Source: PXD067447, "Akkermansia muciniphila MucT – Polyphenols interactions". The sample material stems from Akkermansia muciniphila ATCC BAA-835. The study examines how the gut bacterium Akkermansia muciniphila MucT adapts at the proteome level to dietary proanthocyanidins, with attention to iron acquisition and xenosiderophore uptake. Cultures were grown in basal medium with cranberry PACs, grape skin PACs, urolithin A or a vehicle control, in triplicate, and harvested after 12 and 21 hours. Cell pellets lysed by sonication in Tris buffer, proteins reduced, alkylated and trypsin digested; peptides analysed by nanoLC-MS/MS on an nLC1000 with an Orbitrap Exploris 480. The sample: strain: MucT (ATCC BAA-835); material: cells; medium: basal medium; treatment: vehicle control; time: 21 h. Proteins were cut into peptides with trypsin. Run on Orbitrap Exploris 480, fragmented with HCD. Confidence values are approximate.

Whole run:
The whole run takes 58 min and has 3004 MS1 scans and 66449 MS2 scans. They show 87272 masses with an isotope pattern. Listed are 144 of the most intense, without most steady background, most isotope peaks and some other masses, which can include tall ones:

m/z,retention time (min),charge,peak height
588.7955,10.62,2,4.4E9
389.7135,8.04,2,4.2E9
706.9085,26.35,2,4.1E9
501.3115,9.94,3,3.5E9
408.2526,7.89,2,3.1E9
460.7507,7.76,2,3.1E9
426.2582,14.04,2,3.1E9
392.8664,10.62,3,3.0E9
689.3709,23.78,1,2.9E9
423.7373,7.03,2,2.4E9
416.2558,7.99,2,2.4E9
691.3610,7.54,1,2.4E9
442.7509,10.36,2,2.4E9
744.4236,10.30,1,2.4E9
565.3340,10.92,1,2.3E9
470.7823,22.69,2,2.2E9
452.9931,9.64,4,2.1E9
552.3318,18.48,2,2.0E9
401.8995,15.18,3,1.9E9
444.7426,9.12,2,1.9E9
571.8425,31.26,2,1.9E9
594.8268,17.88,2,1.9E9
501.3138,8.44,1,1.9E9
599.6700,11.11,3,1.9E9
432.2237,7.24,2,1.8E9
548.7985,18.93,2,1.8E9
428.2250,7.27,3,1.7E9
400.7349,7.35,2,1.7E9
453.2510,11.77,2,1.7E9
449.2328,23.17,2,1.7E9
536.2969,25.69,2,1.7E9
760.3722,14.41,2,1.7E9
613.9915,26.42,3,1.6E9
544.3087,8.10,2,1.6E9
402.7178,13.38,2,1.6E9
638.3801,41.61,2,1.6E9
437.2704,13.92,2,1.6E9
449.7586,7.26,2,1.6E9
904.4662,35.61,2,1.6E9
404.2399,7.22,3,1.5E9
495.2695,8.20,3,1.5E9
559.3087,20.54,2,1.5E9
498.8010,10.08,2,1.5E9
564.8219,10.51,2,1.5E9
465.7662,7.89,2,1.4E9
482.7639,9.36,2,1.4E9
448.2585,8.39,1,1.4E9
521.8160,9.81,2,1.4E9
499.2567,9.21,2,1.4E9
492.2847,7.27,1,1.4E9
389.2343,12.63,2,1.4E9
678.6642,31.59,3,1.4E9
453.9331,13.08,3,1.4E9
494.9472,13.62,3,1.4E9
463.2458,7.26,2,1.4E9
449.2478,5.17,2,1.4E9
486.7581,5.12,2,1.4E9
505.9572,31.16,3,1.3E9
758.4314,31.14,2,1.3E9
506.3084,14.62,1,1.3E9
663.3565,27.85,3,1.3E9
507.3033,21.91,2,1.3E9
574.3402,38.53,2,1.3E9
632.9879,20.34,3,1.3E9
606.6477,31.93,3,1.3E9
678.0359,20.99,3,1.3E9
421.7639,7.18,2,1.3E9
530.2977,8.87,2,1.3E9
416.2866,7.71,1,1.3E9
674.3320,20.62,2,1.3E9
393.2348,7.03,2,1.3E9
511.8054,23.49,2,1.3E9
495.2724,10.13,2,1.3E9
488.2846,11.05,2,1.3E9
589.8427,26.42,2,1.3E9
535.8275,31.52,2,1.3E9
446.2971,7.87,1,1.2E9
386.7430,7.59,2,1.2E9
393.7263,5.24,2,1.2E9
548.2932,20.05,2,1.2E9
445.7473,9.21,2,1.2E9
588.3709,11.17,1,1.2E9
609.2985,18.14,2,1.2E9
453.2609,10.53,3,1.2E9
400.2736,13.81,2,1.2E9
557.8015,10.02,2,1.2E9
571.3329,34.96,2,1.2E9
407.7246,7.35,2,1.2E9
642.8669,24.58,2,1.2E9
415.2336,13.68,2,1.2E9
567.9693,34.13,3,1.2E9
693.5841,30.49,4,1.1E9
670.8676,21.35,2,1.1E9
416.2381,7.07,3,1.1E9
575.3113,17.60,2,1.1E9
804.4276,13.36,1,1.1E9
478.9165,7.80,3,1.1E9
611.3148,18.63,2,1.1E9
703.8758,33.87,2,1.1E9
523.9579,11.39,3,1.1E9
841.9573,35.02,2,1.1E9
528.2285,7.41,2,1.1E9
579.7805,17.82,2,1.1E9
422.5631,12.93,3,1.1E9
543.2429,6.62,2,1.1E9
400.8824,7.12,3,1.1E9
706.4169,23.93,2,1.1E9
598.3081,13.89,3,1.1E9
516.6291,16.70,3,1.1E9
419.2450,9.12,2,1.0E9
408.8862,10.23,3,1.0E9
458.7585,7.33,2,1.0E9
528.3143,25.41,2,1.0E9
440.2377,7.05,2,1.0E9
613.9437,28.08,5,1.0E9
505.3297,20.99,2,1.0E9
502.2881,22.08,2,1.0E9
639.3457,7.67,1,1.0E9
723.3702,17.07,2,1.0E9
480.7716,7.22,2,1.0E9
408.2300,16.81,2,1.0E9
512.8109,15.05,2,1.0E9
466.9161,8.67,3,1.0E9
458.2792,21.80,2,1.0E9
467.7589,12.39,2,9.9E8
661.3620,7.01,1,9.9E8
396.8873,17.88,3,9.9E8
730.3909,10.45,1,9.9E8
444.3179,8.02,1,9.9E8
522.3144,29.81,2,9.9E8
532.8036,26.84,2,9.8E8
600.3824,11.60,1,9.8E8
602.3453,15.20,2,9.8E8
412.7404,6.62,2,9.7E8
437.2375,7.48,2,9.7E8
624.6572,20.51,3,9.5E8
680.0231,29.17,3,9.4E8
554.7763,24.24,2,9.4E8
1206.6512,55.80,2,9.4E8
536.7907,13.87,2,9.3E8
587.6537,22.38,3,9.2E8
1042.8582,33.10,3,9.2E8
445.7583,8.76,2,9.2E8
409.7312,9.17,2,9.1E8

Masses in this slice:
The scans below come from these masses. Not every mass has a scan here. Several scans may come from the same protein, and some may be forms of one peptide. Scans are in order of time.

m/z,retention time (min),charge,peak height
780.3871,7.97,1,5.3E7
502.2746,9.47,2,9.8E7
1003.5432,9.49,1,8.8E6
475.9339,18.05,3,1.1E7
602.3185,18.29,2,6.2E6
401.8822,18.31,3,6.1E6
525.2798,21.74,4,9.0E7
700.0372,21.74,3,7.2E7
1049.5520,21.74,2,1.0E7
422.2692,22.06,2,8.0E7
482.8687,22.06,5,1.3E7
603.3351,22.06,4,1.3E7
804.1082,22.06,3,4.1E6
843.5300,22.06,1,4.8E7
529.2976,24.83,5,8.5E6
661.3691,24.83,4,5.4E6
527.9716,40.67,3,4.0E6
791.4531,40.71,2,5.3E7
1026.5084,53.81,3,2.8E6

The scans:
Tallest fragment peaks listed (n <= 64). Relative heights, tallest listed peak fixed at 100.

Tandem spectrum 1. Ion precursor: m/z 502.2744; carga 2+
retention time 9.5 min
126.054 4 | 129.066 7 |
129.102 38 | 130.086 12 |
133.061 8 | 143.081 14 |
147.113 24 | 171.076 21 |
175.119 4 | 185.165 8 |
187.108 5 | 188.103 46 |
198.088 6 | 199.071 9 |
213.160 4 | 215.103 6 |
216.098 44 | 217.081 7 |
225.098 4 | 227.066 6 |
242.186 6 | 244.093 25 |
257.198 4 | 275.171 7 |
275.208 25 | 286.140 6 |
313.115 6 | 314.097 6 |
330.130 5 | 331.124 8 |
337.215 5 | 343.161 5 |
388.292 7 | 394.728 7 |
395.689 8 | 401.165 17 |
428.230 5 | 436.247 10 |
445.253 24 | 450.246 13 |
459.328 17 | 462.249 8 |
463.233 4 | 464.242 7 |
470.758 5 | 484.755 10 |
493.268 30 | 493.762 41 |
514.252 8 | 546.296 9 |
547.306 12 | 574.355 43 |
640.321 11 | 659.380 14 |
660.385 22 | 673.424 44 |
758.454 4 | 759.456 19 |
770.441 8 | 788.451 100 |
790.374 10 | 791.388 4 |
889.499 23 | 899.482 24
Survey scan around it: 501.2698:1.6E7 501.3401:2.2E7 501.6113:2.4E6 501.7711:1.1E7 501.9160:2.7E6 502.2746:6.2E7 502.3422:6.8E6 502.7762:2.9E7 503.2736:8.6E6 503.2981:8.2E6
Marked peaks:
147.11 → y1
275.21 → y2
388.29 → y3
459.33 → y4
574.36 → y5
673.42 → y6
337.22 → y6++
788.45 → y7
394.73 → y7++
889.50 → y8
445.25 → y8++
216.10 → b2
331.12 → b3
129.10 → y1-H2O
130.09 → y1-NH3
257.20 → y2-H2O
770.44 → y7-H2O
436.25 → y8-H2O++
198.09 → b2-H2O
199.07 → b2-NH3
313.12 → b3-H2O
314.10 → b3-NH3
188.10 → a2
493.27 → parent-H2O++
493.76 → parent-NH3++
187.11 → internal DV-CO
215.10 → internal DV
217.08 → internal TD
242.19 → internal LK
286.14 → internal VDA
330.13 → internal DVD
401.17 → internal DVDA
Leading candidate: NTDVDALKK - near certain
From: Formate--tetrahydrofolate ligase (fhs, B2UN63)

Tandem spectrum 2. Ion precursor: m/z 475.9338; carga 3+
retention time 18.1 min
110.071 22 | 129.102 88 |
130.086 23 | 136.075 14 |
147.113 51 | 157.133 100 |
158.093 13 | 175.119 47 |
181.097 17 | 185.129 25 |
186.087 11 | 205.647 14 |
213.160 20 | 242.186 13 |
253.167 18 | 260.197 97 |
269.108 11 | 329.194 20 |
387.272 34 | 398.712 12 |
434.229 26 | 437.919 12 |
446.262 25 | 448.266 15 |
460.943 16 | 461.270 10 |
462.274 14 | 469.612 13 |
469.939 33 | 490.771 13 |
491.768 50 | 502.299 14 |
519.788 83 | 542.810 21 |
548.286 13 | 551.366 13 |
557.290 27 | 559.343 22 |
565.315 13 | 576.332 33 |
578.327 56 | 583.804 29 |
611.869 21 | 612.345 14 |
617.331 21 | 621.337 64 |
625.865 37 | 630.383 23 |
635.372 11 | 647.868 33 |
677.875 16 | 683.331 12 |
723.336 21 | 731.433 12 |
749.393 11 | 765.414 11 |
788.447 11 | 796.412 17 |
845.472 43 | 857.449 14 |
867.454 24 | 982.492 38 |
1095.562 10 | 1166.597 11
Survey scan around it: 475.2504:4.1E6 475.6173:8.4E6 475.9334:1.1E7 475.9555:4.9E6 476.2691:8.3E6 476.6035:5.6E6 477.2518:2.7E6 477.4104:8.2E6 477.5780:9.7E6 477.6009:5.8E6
Marked peaks:
147.11 → y1
260.20 → y2
446.26 → y4
559.34 → y5
630.38 → y6
731.43 → y7
788.45 → y8
845.47 → y9
491.77 → y10++
557.29 → y11++
621.34 → y12++
677.88 → y13++
185.13 → b2
796.41 → b8
398.71 → b8++
867.45 → b9
434.23 → b9++
490.77 → b10++
1166.60 → b12
583.80 → b12++
129.10 → y1-H2O
130.09 → y1-NH3
242.19 → y2-H2O
1095.56 → y11-H2O
548.29 → y11-H2O++
157.13 → a2
269.11 → internal MH
110.07 → imm. H
Leading candidate: ALKMHGGTALADLK - near certain
From: Formate--tetrahydrofolate ligase (fhs, B2UN63)

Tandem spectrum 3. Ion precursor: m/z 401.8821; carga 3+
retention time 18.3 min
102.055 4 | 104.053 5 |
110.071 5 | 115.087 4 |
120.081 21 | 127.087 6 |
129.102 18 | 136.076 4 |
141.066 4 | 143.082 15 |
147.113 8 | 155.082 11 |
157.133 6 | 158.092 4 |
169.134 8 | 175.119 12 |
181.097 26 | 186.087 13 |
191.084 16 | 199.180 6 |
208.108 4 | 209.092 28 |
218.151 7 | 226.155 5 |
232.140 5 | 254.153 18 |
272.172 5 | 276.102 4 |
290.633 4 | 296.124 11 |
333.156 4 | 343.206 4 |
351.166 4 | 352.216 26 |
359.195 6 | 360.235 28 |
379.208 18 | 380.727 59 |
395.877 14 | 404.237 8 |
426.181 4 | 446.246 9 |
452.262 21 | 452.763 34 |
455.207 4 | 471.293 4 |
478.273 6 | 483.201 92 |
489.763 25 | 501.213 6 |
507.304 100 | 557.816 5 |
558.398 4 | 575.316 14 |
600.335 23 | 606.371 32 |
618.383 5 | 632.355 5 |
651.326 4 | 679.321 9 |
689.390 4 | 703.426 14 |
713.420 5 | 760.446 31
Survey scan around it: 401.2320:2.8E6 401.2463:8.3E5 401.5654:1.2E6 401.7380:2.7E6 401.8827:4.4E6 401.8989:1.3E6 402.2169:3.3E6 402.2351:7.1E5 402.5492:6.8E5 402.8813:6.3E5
Marked peaks:
147.11 → y1
360.24 → y3
507.30 → y4
254.15 → y4++
606.37 → y5
703.43 → y6
352.22 → y6++
760.45 → y7
380.73 → y7++
446.25 → y8++
489.76 → y9++
359.20 → y10+++
501.21 → b5
129.10 → y1-H2O
343.21 → y3-NH3
208.11 → b2-H2O
209.09 → b2-NH3
296.12 → b3-NH3
426.18 → b4-H2O
483.20 → b5-H2O
679.32 → b7-H2O
395.88 → parent-H2O+++
127.09 → internal GP-CO
155.08 → internal GP
276.10 → internal SMG
104.05 → imm. M
120.08 → imm. F
Leading candidate: QPSMGPVFGRK - near certain
From: Formate--tetrahydrofolate ligase (fhs, B2UN63)

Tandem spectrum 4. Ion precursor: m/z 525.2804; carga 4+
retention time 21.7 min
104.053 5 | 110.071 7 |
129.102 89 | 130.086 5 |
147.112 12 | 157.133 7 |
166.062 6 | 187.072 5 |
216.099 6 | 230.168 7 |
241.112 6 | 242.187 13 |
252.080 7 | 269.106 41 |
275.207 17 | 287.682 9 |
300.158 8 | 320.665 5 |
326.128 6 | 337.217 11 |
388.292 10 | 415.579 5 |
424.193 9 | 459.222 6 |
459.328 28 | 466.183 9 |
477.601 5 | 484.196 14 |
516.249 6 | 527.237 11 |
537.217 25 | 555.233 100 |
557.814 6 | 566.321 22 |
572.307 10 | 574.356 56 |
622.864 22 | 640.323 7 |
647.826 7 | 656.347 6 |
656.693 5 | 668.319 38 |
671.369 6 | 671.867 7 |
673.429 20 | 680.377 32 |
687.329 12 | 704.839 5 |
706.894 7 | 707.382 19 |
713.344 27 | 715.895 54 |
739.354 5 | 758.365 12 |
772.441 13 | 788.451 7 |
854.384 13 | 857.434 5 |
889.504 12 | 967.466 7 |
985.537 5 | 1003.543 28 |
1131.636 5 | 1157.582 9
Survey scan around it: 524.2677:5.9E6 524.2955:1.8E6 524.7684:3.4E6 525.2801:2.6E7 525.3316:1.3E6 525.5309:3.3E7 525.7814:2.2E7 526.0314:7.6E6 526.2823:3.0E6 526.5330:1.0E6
Relative to scan 1, the neutral mass is about 1094.56 Da heavier. Recurring here: scan 1's y2, y3, y4, y5, y6, y6++, y7 and y8.
Marked peaks:
147.11 → y1
275.21 → y2
388.29 → y3
459.33 → y4
230.17 → y4++
574.36 → y5
287.68 → y5++
673.43 → y6
337.22 → y6++
788.45 → y7
889.50 → y8
1003.54 → y9
1131.64 → y10
566.32 → y10++
622.86 → y11++
415.58 → y11+++
680.38 → y12++
715.90 → y13++
477.60 → y13+++
772.44 → y14++
269.11 → b2
326.13 → b3
484.20 → b5
555.23 → b6
668.32 → b7
739.35 → b8
854.38 → b9
967.47 → b10
713.34 → b14++
129.10 → y1-H2O
130.09 → y1-NH3
985.54 → y9-H2O
557.81 → y10-NH3++
671.37 → y12-H2O++
671.87 → y12-NH3++
706.89 → y13-H2O++
707.38 → y13-NH3++
466.18 → b5-H2O
241.11 → a2
527.24 → a6
640.32 → a7
187.07 → internal AD
216.10 → internal NT
242.19 → internal LK
300.16 → internal LAD
459.22 → internal KNTD
104.05 → imm. M
110.07 → imm. H
Leading candidate: MHGGTALADLKNTDVDALKK - near certain
From: Formate--tetrahydrofolate ligase (fhs, B2UN63)

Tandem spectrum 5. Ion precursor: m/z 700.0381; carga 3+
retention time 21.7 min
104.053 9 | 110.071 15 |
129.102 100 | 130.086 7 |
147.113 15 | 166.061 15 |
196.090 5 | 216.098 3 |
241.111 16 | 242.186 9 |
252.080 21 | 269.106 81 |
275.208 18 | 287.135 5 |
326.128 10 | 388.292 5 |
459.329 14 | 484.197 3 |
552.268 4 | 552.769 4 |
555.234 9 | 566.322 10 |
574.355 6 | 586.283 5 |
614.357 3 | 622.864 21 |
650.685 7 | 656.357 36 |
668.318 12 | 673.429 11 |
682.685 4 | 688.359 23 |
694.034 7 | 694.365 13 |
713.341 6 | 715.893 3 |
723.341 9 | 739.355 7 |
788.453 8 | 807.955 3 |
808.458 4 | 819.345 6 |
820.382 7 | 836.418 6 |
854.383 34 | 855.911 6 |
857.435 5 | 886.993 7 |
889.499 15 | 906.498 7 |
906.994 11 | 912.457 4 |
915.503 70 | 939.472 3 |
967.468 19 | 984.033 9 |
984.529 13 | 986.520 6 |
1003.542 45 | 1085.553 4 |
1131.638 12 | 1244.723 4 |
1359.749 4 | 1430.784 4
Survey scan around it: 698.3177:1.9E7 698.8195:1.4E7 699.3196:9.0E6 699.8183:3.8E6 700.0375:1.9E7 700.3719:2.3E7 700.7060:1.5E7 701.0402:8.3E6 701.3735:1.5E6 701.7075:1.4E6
Same neutral mass as scan 4, in a different charge state and at about the same time. Recurring here: scan 4's y6, y7, y8, y9, y10, y10++, y11++ and y13++.
Marked peaks:
147.11 → y1
275.21 → y2
388.29 → y3
459.33 → y4
574.36 → y5
673.43 → y6
788.45 → y7
889.50 → y8
1003.54 → y9
1131.64 → y10
566.32 → y10++
1244.72 → y11
622.86 → y11++
1359.75 → y12
1430.78 → y13
715.89 → y13++
807.96 → y15++
886.99 → y17++
915.50 → y18++
984.03 → y19++
656.36 → y19+++
269.11 → b2
326.13 → b3
484.20 → b5
555.23 → b6
668.32 → b7
739.36 → b8
854.38 → b9
967.47 → b10
713.34 → b14++
855.91 → b17++
912.46 → b18++
129.10 → y1-H2O
130.09 → y1-NH3
986.52 → y9-NH3
906.50 → y18-H2O++
906.99 → y18-NH3++
241.11 → a2
939.47 → a10
694.03 → parent-H2O+++
694.37 → parent-NH3+++
216.10 → internal NT
242.19 → internal LK
287.14 → internal GGTA
104.05 → imm. M
110.07 → imm. H
808.46 → y15++ isotope
984.53 → y19++ isotope
Leading candidate: MHGGTALADLKNTDVDALKK - near certain
From: Formate--tetrahydrofolate ligase (fhs, B2UN63)

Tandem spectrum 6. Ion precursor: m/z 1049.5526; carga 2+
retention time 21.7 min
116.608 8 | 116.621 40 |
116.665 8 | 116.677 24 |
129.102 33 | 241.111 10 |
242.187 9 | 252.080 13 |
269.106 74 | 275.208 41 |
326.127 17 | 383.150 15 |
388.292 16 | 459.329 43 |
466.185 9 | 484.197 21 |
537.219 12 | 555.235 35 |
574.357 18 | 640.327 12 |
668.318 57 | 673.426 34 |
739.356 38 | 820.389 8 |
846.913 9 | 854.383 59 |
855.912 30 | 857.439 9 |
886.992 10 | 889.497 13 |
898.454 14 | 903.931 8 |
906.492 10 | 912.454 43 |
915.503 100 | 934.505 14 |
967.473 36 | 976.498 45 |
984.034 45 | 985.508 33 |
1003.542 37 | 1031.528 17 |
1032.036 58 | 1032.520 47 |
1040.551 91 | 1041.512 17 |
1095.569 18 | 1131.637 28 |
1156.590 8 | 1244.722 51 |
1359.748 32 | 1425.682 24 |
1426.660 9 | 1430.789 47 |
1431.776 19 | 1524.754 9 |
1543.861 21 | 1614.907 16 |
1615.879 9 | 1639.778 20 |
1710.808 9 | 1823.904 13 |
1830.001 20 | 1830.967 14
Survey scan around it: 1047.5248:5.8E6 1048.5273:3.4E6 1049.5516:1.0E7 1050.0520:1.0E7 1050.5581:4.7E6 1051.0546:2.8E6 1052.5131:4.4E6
Same neutral mass as scan 5, in a different charge state and at about the same time. Shared peaks include that scan's y9, y10, y11, y12, y13, y17++, y18++ and y19++.
Marked peaks:
275.21 → y2
388.29 → y3
459.33 → y4
574.36 → y5
673.43 → y6
889.50 → y8
1003.54 → y9
1131.64 → y10
1244.72 → y11
1359.75 → y12
1430.79 → y13
1543.86 → y14
1614.91 → y15
886.99 → y17++
1830.00 → y18
915.50 → y18++
984.03 → y19++
269.11 → b2
326.13 → b3
383.15 → b4
484.20 → b5
555.24 → b6
668.32 → b7
739.36 → b8
854.38 → b9
967.47 → b10
1095.57 → b11
1425.68 → b14
1524.75 → b15
1639.78 → b16
820.39 → b16++
1710.81 → b17
855.91 → b17++
1823.90 → b18
912.45 → b18++
976.50 → b19++
129.10 → y1-H2O
906.49 → y18-H2O++
466.19 → b5-H2O
537.22 → b6-H2O
846.91 → b17-H2O++
903.93 → b18-NH3++
241.11 → a2
640.33 → a7
1040.55 → parent-H2O++
242.19 → internal LK
Leading candidate: MHGGTALADLKNTDVDALKK - near certain
From: Formate--tetrahydrofolate ligase (fhs, B2UN63)

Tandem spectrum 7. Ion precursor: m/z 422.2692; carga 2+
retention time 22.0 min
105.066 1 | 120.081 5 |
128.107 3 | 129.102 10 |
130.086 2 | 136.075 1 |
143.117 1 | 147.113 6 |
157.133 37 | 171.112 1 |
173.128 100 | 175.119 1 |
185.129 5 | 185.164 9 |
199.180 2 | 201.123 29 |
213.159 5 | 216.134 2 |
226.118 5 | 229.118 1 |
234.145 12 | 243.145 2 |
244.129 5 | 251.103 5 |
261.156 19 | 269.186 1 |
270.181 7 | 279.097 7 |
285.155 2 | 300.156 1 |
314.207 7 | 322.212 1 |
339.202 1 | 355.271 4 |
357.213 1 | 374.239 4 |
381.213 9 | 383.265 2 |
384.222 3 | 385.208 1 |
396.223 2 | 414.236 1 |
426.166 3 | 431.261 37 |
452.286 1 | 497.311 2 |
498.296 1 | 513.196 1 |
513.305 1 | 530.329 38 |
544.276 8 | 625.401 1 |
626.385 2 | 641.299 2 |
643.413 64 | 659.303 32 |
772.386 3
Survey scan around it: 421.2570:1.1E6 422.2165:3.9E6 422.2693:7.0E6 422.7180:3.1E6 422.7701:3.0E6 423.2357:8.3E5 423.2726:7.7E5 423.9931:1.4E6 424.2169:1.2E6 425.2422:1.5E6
Marked peaks:
147.11 → y1
261.16 → y2
374.24 → y3
431.26 → y4
216.13 → y4++
530.33 → y5
643.41 → y6
322.21 → y6++
201.12 → b2
314.21 → b3
129.10 → y1-H2O
130.09 → y1-NH3
243.15 → y2-H2O
244.13 → y2-NH3
357.21 → y3-NH3
414.24 → y4-NH3
513.31 → y5-NH3
626.39 → y6-NH3
452.29 → b5-H2O
173.13 → a2
143.12 → internal GL-CO
171.11 → internal GL
185.16 → internal IV-CO
213.16 → internal IV
270.18 → internal IVG
285.16 → internal GLN
383.27 → internal IIVG
384.22 → internal VGLN
Leading candidate: SIIVGLNK - near certain
From: Formate--tetrahydrofolate ligase (fhs, B2UN63)
Probably co-isolated: AIDYFSK [z=2] - b2 185.13, y2 234.15, b3 300.16, y3 381.21, y4 544.28, y5 659.30, y6 772.39

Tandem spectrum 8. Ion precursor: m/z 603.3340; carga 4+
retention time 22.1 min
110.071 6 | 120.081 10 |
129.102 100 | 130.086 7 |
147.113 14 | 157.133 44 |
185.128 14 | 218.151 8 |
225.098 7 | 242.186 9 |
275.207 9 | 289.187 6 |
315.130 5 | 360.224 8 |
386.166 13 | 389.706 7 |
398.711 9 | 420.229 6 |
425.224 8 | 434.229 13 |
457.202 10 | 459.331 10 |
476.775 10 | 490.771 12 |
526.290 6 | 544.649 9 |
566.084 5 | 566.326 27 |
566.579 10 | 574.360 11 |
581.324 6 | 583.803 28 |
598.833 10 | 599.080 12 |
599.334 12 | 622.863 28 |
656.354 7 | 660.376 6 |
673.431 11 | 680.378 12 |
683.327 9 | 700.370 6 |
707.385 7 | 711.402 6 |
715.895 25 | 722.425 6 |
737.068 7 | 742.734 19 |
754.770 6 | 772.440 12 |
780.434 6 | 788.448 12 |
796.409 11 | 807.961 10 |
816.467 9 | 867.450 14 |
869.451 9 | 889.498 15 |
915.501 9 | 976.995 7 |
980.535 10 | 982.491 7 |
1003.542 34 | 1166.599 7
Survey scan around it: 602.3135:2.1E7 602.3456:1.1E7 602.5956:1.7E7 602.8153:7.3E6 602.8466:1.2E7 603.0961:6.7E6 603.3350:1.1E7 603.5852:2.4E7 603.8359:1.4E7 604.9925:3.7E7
Relative to scan 4, the neutral mass is about 312.21 Da heavier. Recurring here: scan 4's y7, y8, y9, y10++, y11++, y12++, y13++ and y14++. Shifted by that mass: that scan's b2 to 581.32 (b5 here), b5 to 796.41 (b8 here), b6 to 867.45 (b9 here), b7 to 980.54 (b10 here), b9 to 1166.60 (b12 here).
Marked peaks:
147.11 → y1
275.21 → y2
459.33 → y4
574.36 → y5
673.43 → y6
788.45 → y7
889.50 → y8
1003.54 → y9
566.33 → y10++
622.86 → y11++
680.38 → y12++
715.90 → y13++
772.44 → y14++
807.96 → y15++
915.50 → y18++
656.35 → y19+++
742.73 → y21+++
780.43 → y22+++
185.13 → b2
581.32 → b5
796.41 → b8
398.71 → b8++
867.45 → b9
434.23 → b9++
980.54 → b10
490.77 → b10++
526.29 → b11++
1166.60 → b12
583.80 → b12++
869.45 → b17++
129.10 → y1-H2O
130.09 → y1-NH3
707.39 → y13-NH3++
389.71 → b8-H2O++
425.22 → b9-H2O++
157.13 → a2
598.83 → parent-H2O++++
599.08 → parent-NH3++++
242.19 → internal LK
110.07 → imm. H
599.33 → parent-NH3++++ isotope
Leading candidate: ALKMHGGTALADLKNTDVDALKK - near certain
From: Formate--tetrahydrofolate ligase (fhs, B2UN63)

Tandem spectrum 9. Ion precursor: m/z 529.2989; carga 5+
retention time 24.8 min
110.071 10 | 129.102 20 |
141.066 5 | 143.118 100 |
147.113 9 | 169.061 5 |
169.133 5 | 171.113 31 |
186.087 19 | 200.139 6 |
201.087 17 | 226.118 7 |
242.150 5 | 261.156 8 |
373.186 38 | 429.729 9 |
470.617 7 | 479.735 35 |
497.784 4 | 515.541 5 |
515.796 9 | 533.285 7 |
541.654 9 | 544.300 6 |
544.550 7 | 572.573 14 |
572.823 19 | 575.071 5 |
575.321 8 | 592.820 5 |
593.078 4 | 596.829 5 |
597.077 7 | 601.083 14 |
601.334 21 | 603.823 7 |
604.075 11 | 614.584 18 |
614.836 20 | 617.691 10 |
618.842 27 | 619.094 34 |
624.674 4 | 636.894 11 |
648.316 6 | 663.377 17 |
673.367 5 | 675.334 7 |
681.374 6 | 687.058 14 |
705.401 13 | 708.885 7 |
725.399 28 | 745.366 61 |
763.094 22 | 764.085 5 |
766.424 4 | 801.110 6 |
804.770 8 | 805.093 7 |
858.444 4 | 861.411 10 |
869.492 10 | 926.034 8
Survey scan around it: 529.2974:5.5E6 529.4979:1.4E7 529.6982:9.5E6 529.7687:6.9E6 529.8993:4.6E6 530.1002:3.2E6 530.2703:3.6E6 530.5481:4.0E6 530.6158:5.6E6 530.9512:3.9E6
Marked peaks:
147.11 → y1
261.16 → y2
636.89 → y11++
470.62 → y12+++
541.65 → y15+++
869.49 → y16++
926.03 → y17++
617.69 → y17+++
663.38 → y18+++
687.06 → y19+++
725.40 → y20+++
763.09 → y21+++
801.11 → y22+++
171.11 → b2
242.15 → b3
129.10 → y1-H2O
143.12 → a2
110.07 → imm. H
Leading candidate: GLANLDAHLDAAAHYKRPVVVAVNK - near certain
From: Formate--tetrahydrofolate ligase (fhs, B2UN63)
Probably co-isolated: EALPDGMGIR [z=2] - b2 201.09, y5 533.29, y6 648.32, y7 745.37, y8 858.44

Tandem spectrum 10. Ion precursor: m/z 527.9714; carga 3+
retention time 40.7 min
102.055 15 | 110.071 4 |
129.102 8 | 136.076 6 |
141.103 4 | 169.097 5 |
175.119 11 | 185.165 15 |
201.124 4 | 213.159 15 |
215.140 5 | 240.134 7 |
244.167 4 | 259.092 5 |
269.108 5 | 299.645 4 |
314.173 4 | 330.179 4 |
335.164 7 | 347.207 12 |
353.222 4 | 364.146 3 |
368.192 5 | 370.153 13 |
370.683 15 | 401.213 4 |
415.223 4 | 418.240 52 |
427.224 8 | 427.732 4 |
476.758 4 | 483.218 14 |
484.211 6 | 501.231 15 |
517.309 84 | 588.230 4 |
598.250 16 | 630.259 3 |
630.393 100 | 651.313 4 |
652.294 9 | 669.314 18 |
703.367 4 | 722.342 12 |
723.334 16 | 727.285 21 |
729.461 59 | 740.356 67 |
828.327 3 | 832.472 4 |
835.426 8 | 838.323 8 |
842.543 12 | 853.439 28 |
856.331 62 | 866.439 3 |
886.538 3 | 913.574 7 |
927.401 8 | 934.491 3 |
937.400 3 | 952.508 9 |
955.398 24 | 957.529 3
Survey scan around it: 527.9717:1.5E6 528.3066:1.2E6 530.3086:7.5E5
Marked peaks:
175.12 → y1
347.21 → y3
418.24 → y4
517.31 → y5
630.39 → y6
729.46 → y7
842.54 → y8
913.57 → y9
501.23 → b5
669.31 → b7
740.36 → b8
853.44 → b9
952.51 → b10
330.18 → y3-NH3
401.21 → y4-NH3
368.19 → b4-H2O
483.22 → b5-H2O
651.31 → b7-H2O
652.29 → b7-NH3
722.34 → b8-H2O
723.33 → b8-NH3
835.43 → b9-H2O
934.49 → b10-H2O
141.10 → internal PA-CO
169.10 → internal PA
185.17 → internal IV-CO
213.16 → internal IV
240.13 → internal PAA
Leading candidate: QSGLDPAAIVIVATAR - near certain
From: Formate--tetrahydrofolate ligase (fhs, B2UN63)

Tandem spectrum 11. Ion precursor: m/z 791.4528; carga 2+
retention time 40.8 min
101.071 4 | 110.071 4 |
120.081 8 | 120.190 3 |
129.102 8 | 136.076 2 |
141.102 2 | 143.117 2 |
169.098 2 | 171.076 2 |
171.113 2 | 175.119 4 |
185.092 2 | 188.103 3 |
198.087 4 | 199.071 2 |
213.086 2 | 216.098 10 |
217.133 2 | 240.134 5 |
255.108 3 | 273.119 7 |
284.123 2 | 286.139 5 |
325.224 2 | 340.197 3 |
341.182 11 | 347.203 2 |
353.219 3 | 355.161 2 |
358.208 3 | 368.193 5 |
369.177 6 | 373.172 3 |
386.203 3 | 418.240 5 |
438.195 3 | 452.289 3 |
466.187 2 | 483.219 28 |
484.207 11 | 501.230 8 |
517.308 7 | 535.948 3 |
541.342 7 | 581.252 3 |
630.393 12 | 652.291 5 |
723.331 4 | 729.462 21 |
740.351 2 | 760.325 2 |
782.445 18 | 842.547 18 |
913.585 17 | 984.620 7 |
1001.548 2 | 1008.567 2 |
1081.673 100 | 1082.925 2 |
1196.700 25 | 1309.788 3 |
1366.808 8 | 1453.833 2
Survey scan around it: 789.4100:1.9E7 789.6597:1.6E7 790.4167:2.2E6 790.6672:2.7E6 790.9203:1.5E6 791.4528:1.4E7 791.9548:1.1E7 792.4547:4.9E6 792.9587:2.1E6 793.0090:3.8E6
The same neutral mass as scan 10, at another charge and at about the same time. Recurring here: scan 10's y1, y3, y4, y5, y6, y7, y8 and y9.
Marked peaks:
175.12 → y1
347.20 → y3
418.24 → y4
517.31 → y5
630.39 → y6
729.46 → y7
842.55 → y8
913.59 → y9
984.62 → y10
1081.67 → y11
541.34 → y11++
1196.70 → y12
1309.79 → y13
1366.81 → y14
1453.83 → y15
216.10 → b2
273.12 → b3
386.20 → b4
501.23 → b5
740.35 → b8
198.09 → b2-H2O
199.07 → b2-NH3
255.11 → b3-H2O
368.19 → b4-H2O
369.18 → b4-NH3
483.22 → b5-H2O
484.21 → b5-NH3
581.25 → b6-NH3
652.29 → b7-NH3
723.33 → b8-NH3
101.07 → a1
188.10 → a2
358.21 → a4
782.45 → parent-H2O++
141.10 → internal PA-CO
143.12 → internal GL-CO
169.10 → internal PA
171.11 → internal GL
185.09 → internal DP-CO
213.09 → internal DP
240.13 → internal PAA
284.12 → internal DPA
286.14 → internal GLD
353.22 → internal PAAI
355.16 → internal DPAA
373.17 → internal SGLD
452.29 → internal PAAIV
Leading candidate: QSGLDPAAIVIVATAR - near certain
From: Formate--tetrahydrofolate ligase (fhs, B2UN63)

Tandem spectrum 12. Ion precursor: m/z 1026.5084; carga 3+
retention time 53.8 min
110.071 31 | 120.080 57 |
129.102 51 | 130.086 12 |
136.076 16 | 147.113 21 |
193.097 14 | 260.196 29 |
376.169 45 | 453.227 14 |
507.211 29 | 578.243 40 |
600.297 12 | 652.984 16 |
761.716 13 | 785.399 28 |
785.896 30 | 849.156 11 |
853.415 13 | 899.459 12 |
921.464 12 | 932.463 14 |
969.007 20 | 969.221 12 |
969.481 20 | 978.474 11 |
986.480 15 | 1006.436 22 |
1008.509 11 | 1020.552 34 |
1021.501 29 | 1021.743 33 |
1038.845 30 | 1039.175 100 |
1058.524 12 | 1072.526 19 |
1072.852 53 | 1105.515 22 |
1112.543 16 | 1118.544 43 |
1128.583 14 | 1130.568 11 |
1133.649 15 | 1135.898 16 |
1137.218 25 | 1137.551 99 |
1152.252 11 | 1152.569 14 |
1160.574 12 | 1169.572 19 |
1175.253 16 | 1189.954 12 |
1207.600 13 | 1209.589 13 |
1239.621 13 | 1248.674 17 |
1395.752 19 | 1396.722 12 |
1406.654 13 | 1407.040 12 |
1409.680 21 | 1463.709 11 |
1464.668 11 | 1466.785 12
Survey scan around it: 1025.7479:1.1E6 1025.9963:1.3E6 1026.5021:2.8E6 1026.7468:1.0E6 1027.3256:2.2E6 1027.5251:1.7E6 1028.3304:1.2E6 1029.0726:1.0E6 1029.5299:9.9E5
Marked peaks:
147.11 → y1
260.20 → y2
1133.65 → y10
1248.67 → y11
1395.75 → y12
1466.79 → y13
453.23 → b4
600.30 → b5
1006.44 → b9
1105.52 → b10
1406.65 → b13
129.10 → y1-H2O
130.09 → y1-NH3
110.07 → imm. H
120.08 → imm. F
136.08 → imm. Y
Leading candidate: MALHFGDYAVTEAGFAFDLGAEKFLDIK selected as M+1 - very likely
From: Formate--tetrahydrofolate ligase (fhs, B2UN63)

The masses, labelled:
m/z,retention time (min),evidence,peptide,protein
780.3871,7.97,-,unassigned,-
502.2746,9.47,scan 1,NTDVDALKK,fhs
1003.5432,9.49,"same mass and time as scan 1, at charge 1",NTDVDALKK,fhs
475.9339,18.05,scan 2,ALKMHGGTALADLK,fhs
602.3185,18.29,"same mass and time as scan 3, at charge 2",QPSMGPVFGRK,fhs
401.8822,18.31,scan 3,QPSMGPVFGRK,fhs
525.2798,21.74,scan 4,MHGGTALADLKNTDVDALKK,fhs
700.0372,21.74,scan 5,MHGGTALADLKNTDVDALKK,fhs
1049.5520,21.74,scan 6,MHGGTALADLKNTDVDALKK,fhs
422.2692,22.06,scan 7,SIIVGLNK,fhs
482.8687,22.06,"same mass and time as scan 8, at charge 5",ALKMHGGTALADLKNTDVDALKK,fhs
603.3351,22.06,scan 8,ALKMHGGTALADLKNTDVDALKK,fhs
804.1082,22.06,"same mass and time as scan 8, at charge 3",ALKMHGGTALADLKNTDVDALKK,fhs
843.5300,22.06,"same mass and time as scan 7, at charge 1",SIIVGLNK,fhs
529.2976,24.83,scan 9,GLANLDAHLDAAAHYKRPVVVAVNK,fhs
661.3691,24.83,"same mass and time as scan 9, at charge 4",GLANLDAHLDAAAHYKRPVVVAVNK,fhs
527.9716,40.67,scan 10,QSGLDPAAIVIVATAR,fhs
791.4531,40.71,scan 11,QSGLDPAAIVIVATAR,fhs
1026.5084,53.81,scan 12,MALHFGDYAVTEAGFAFDLGAEKFLDIK selected as M+1,fhs

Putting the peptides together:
- Scans 1, 2, 3, 4, 5, 6, 7, 8, 9, 10, 11 and 12: 9 peptides of Formate--tetrahydrofolate ligase (fhs, B2UN63). These scans cover residues 100-110, 180-187, 289-316 and 319-382 of its 557 residues.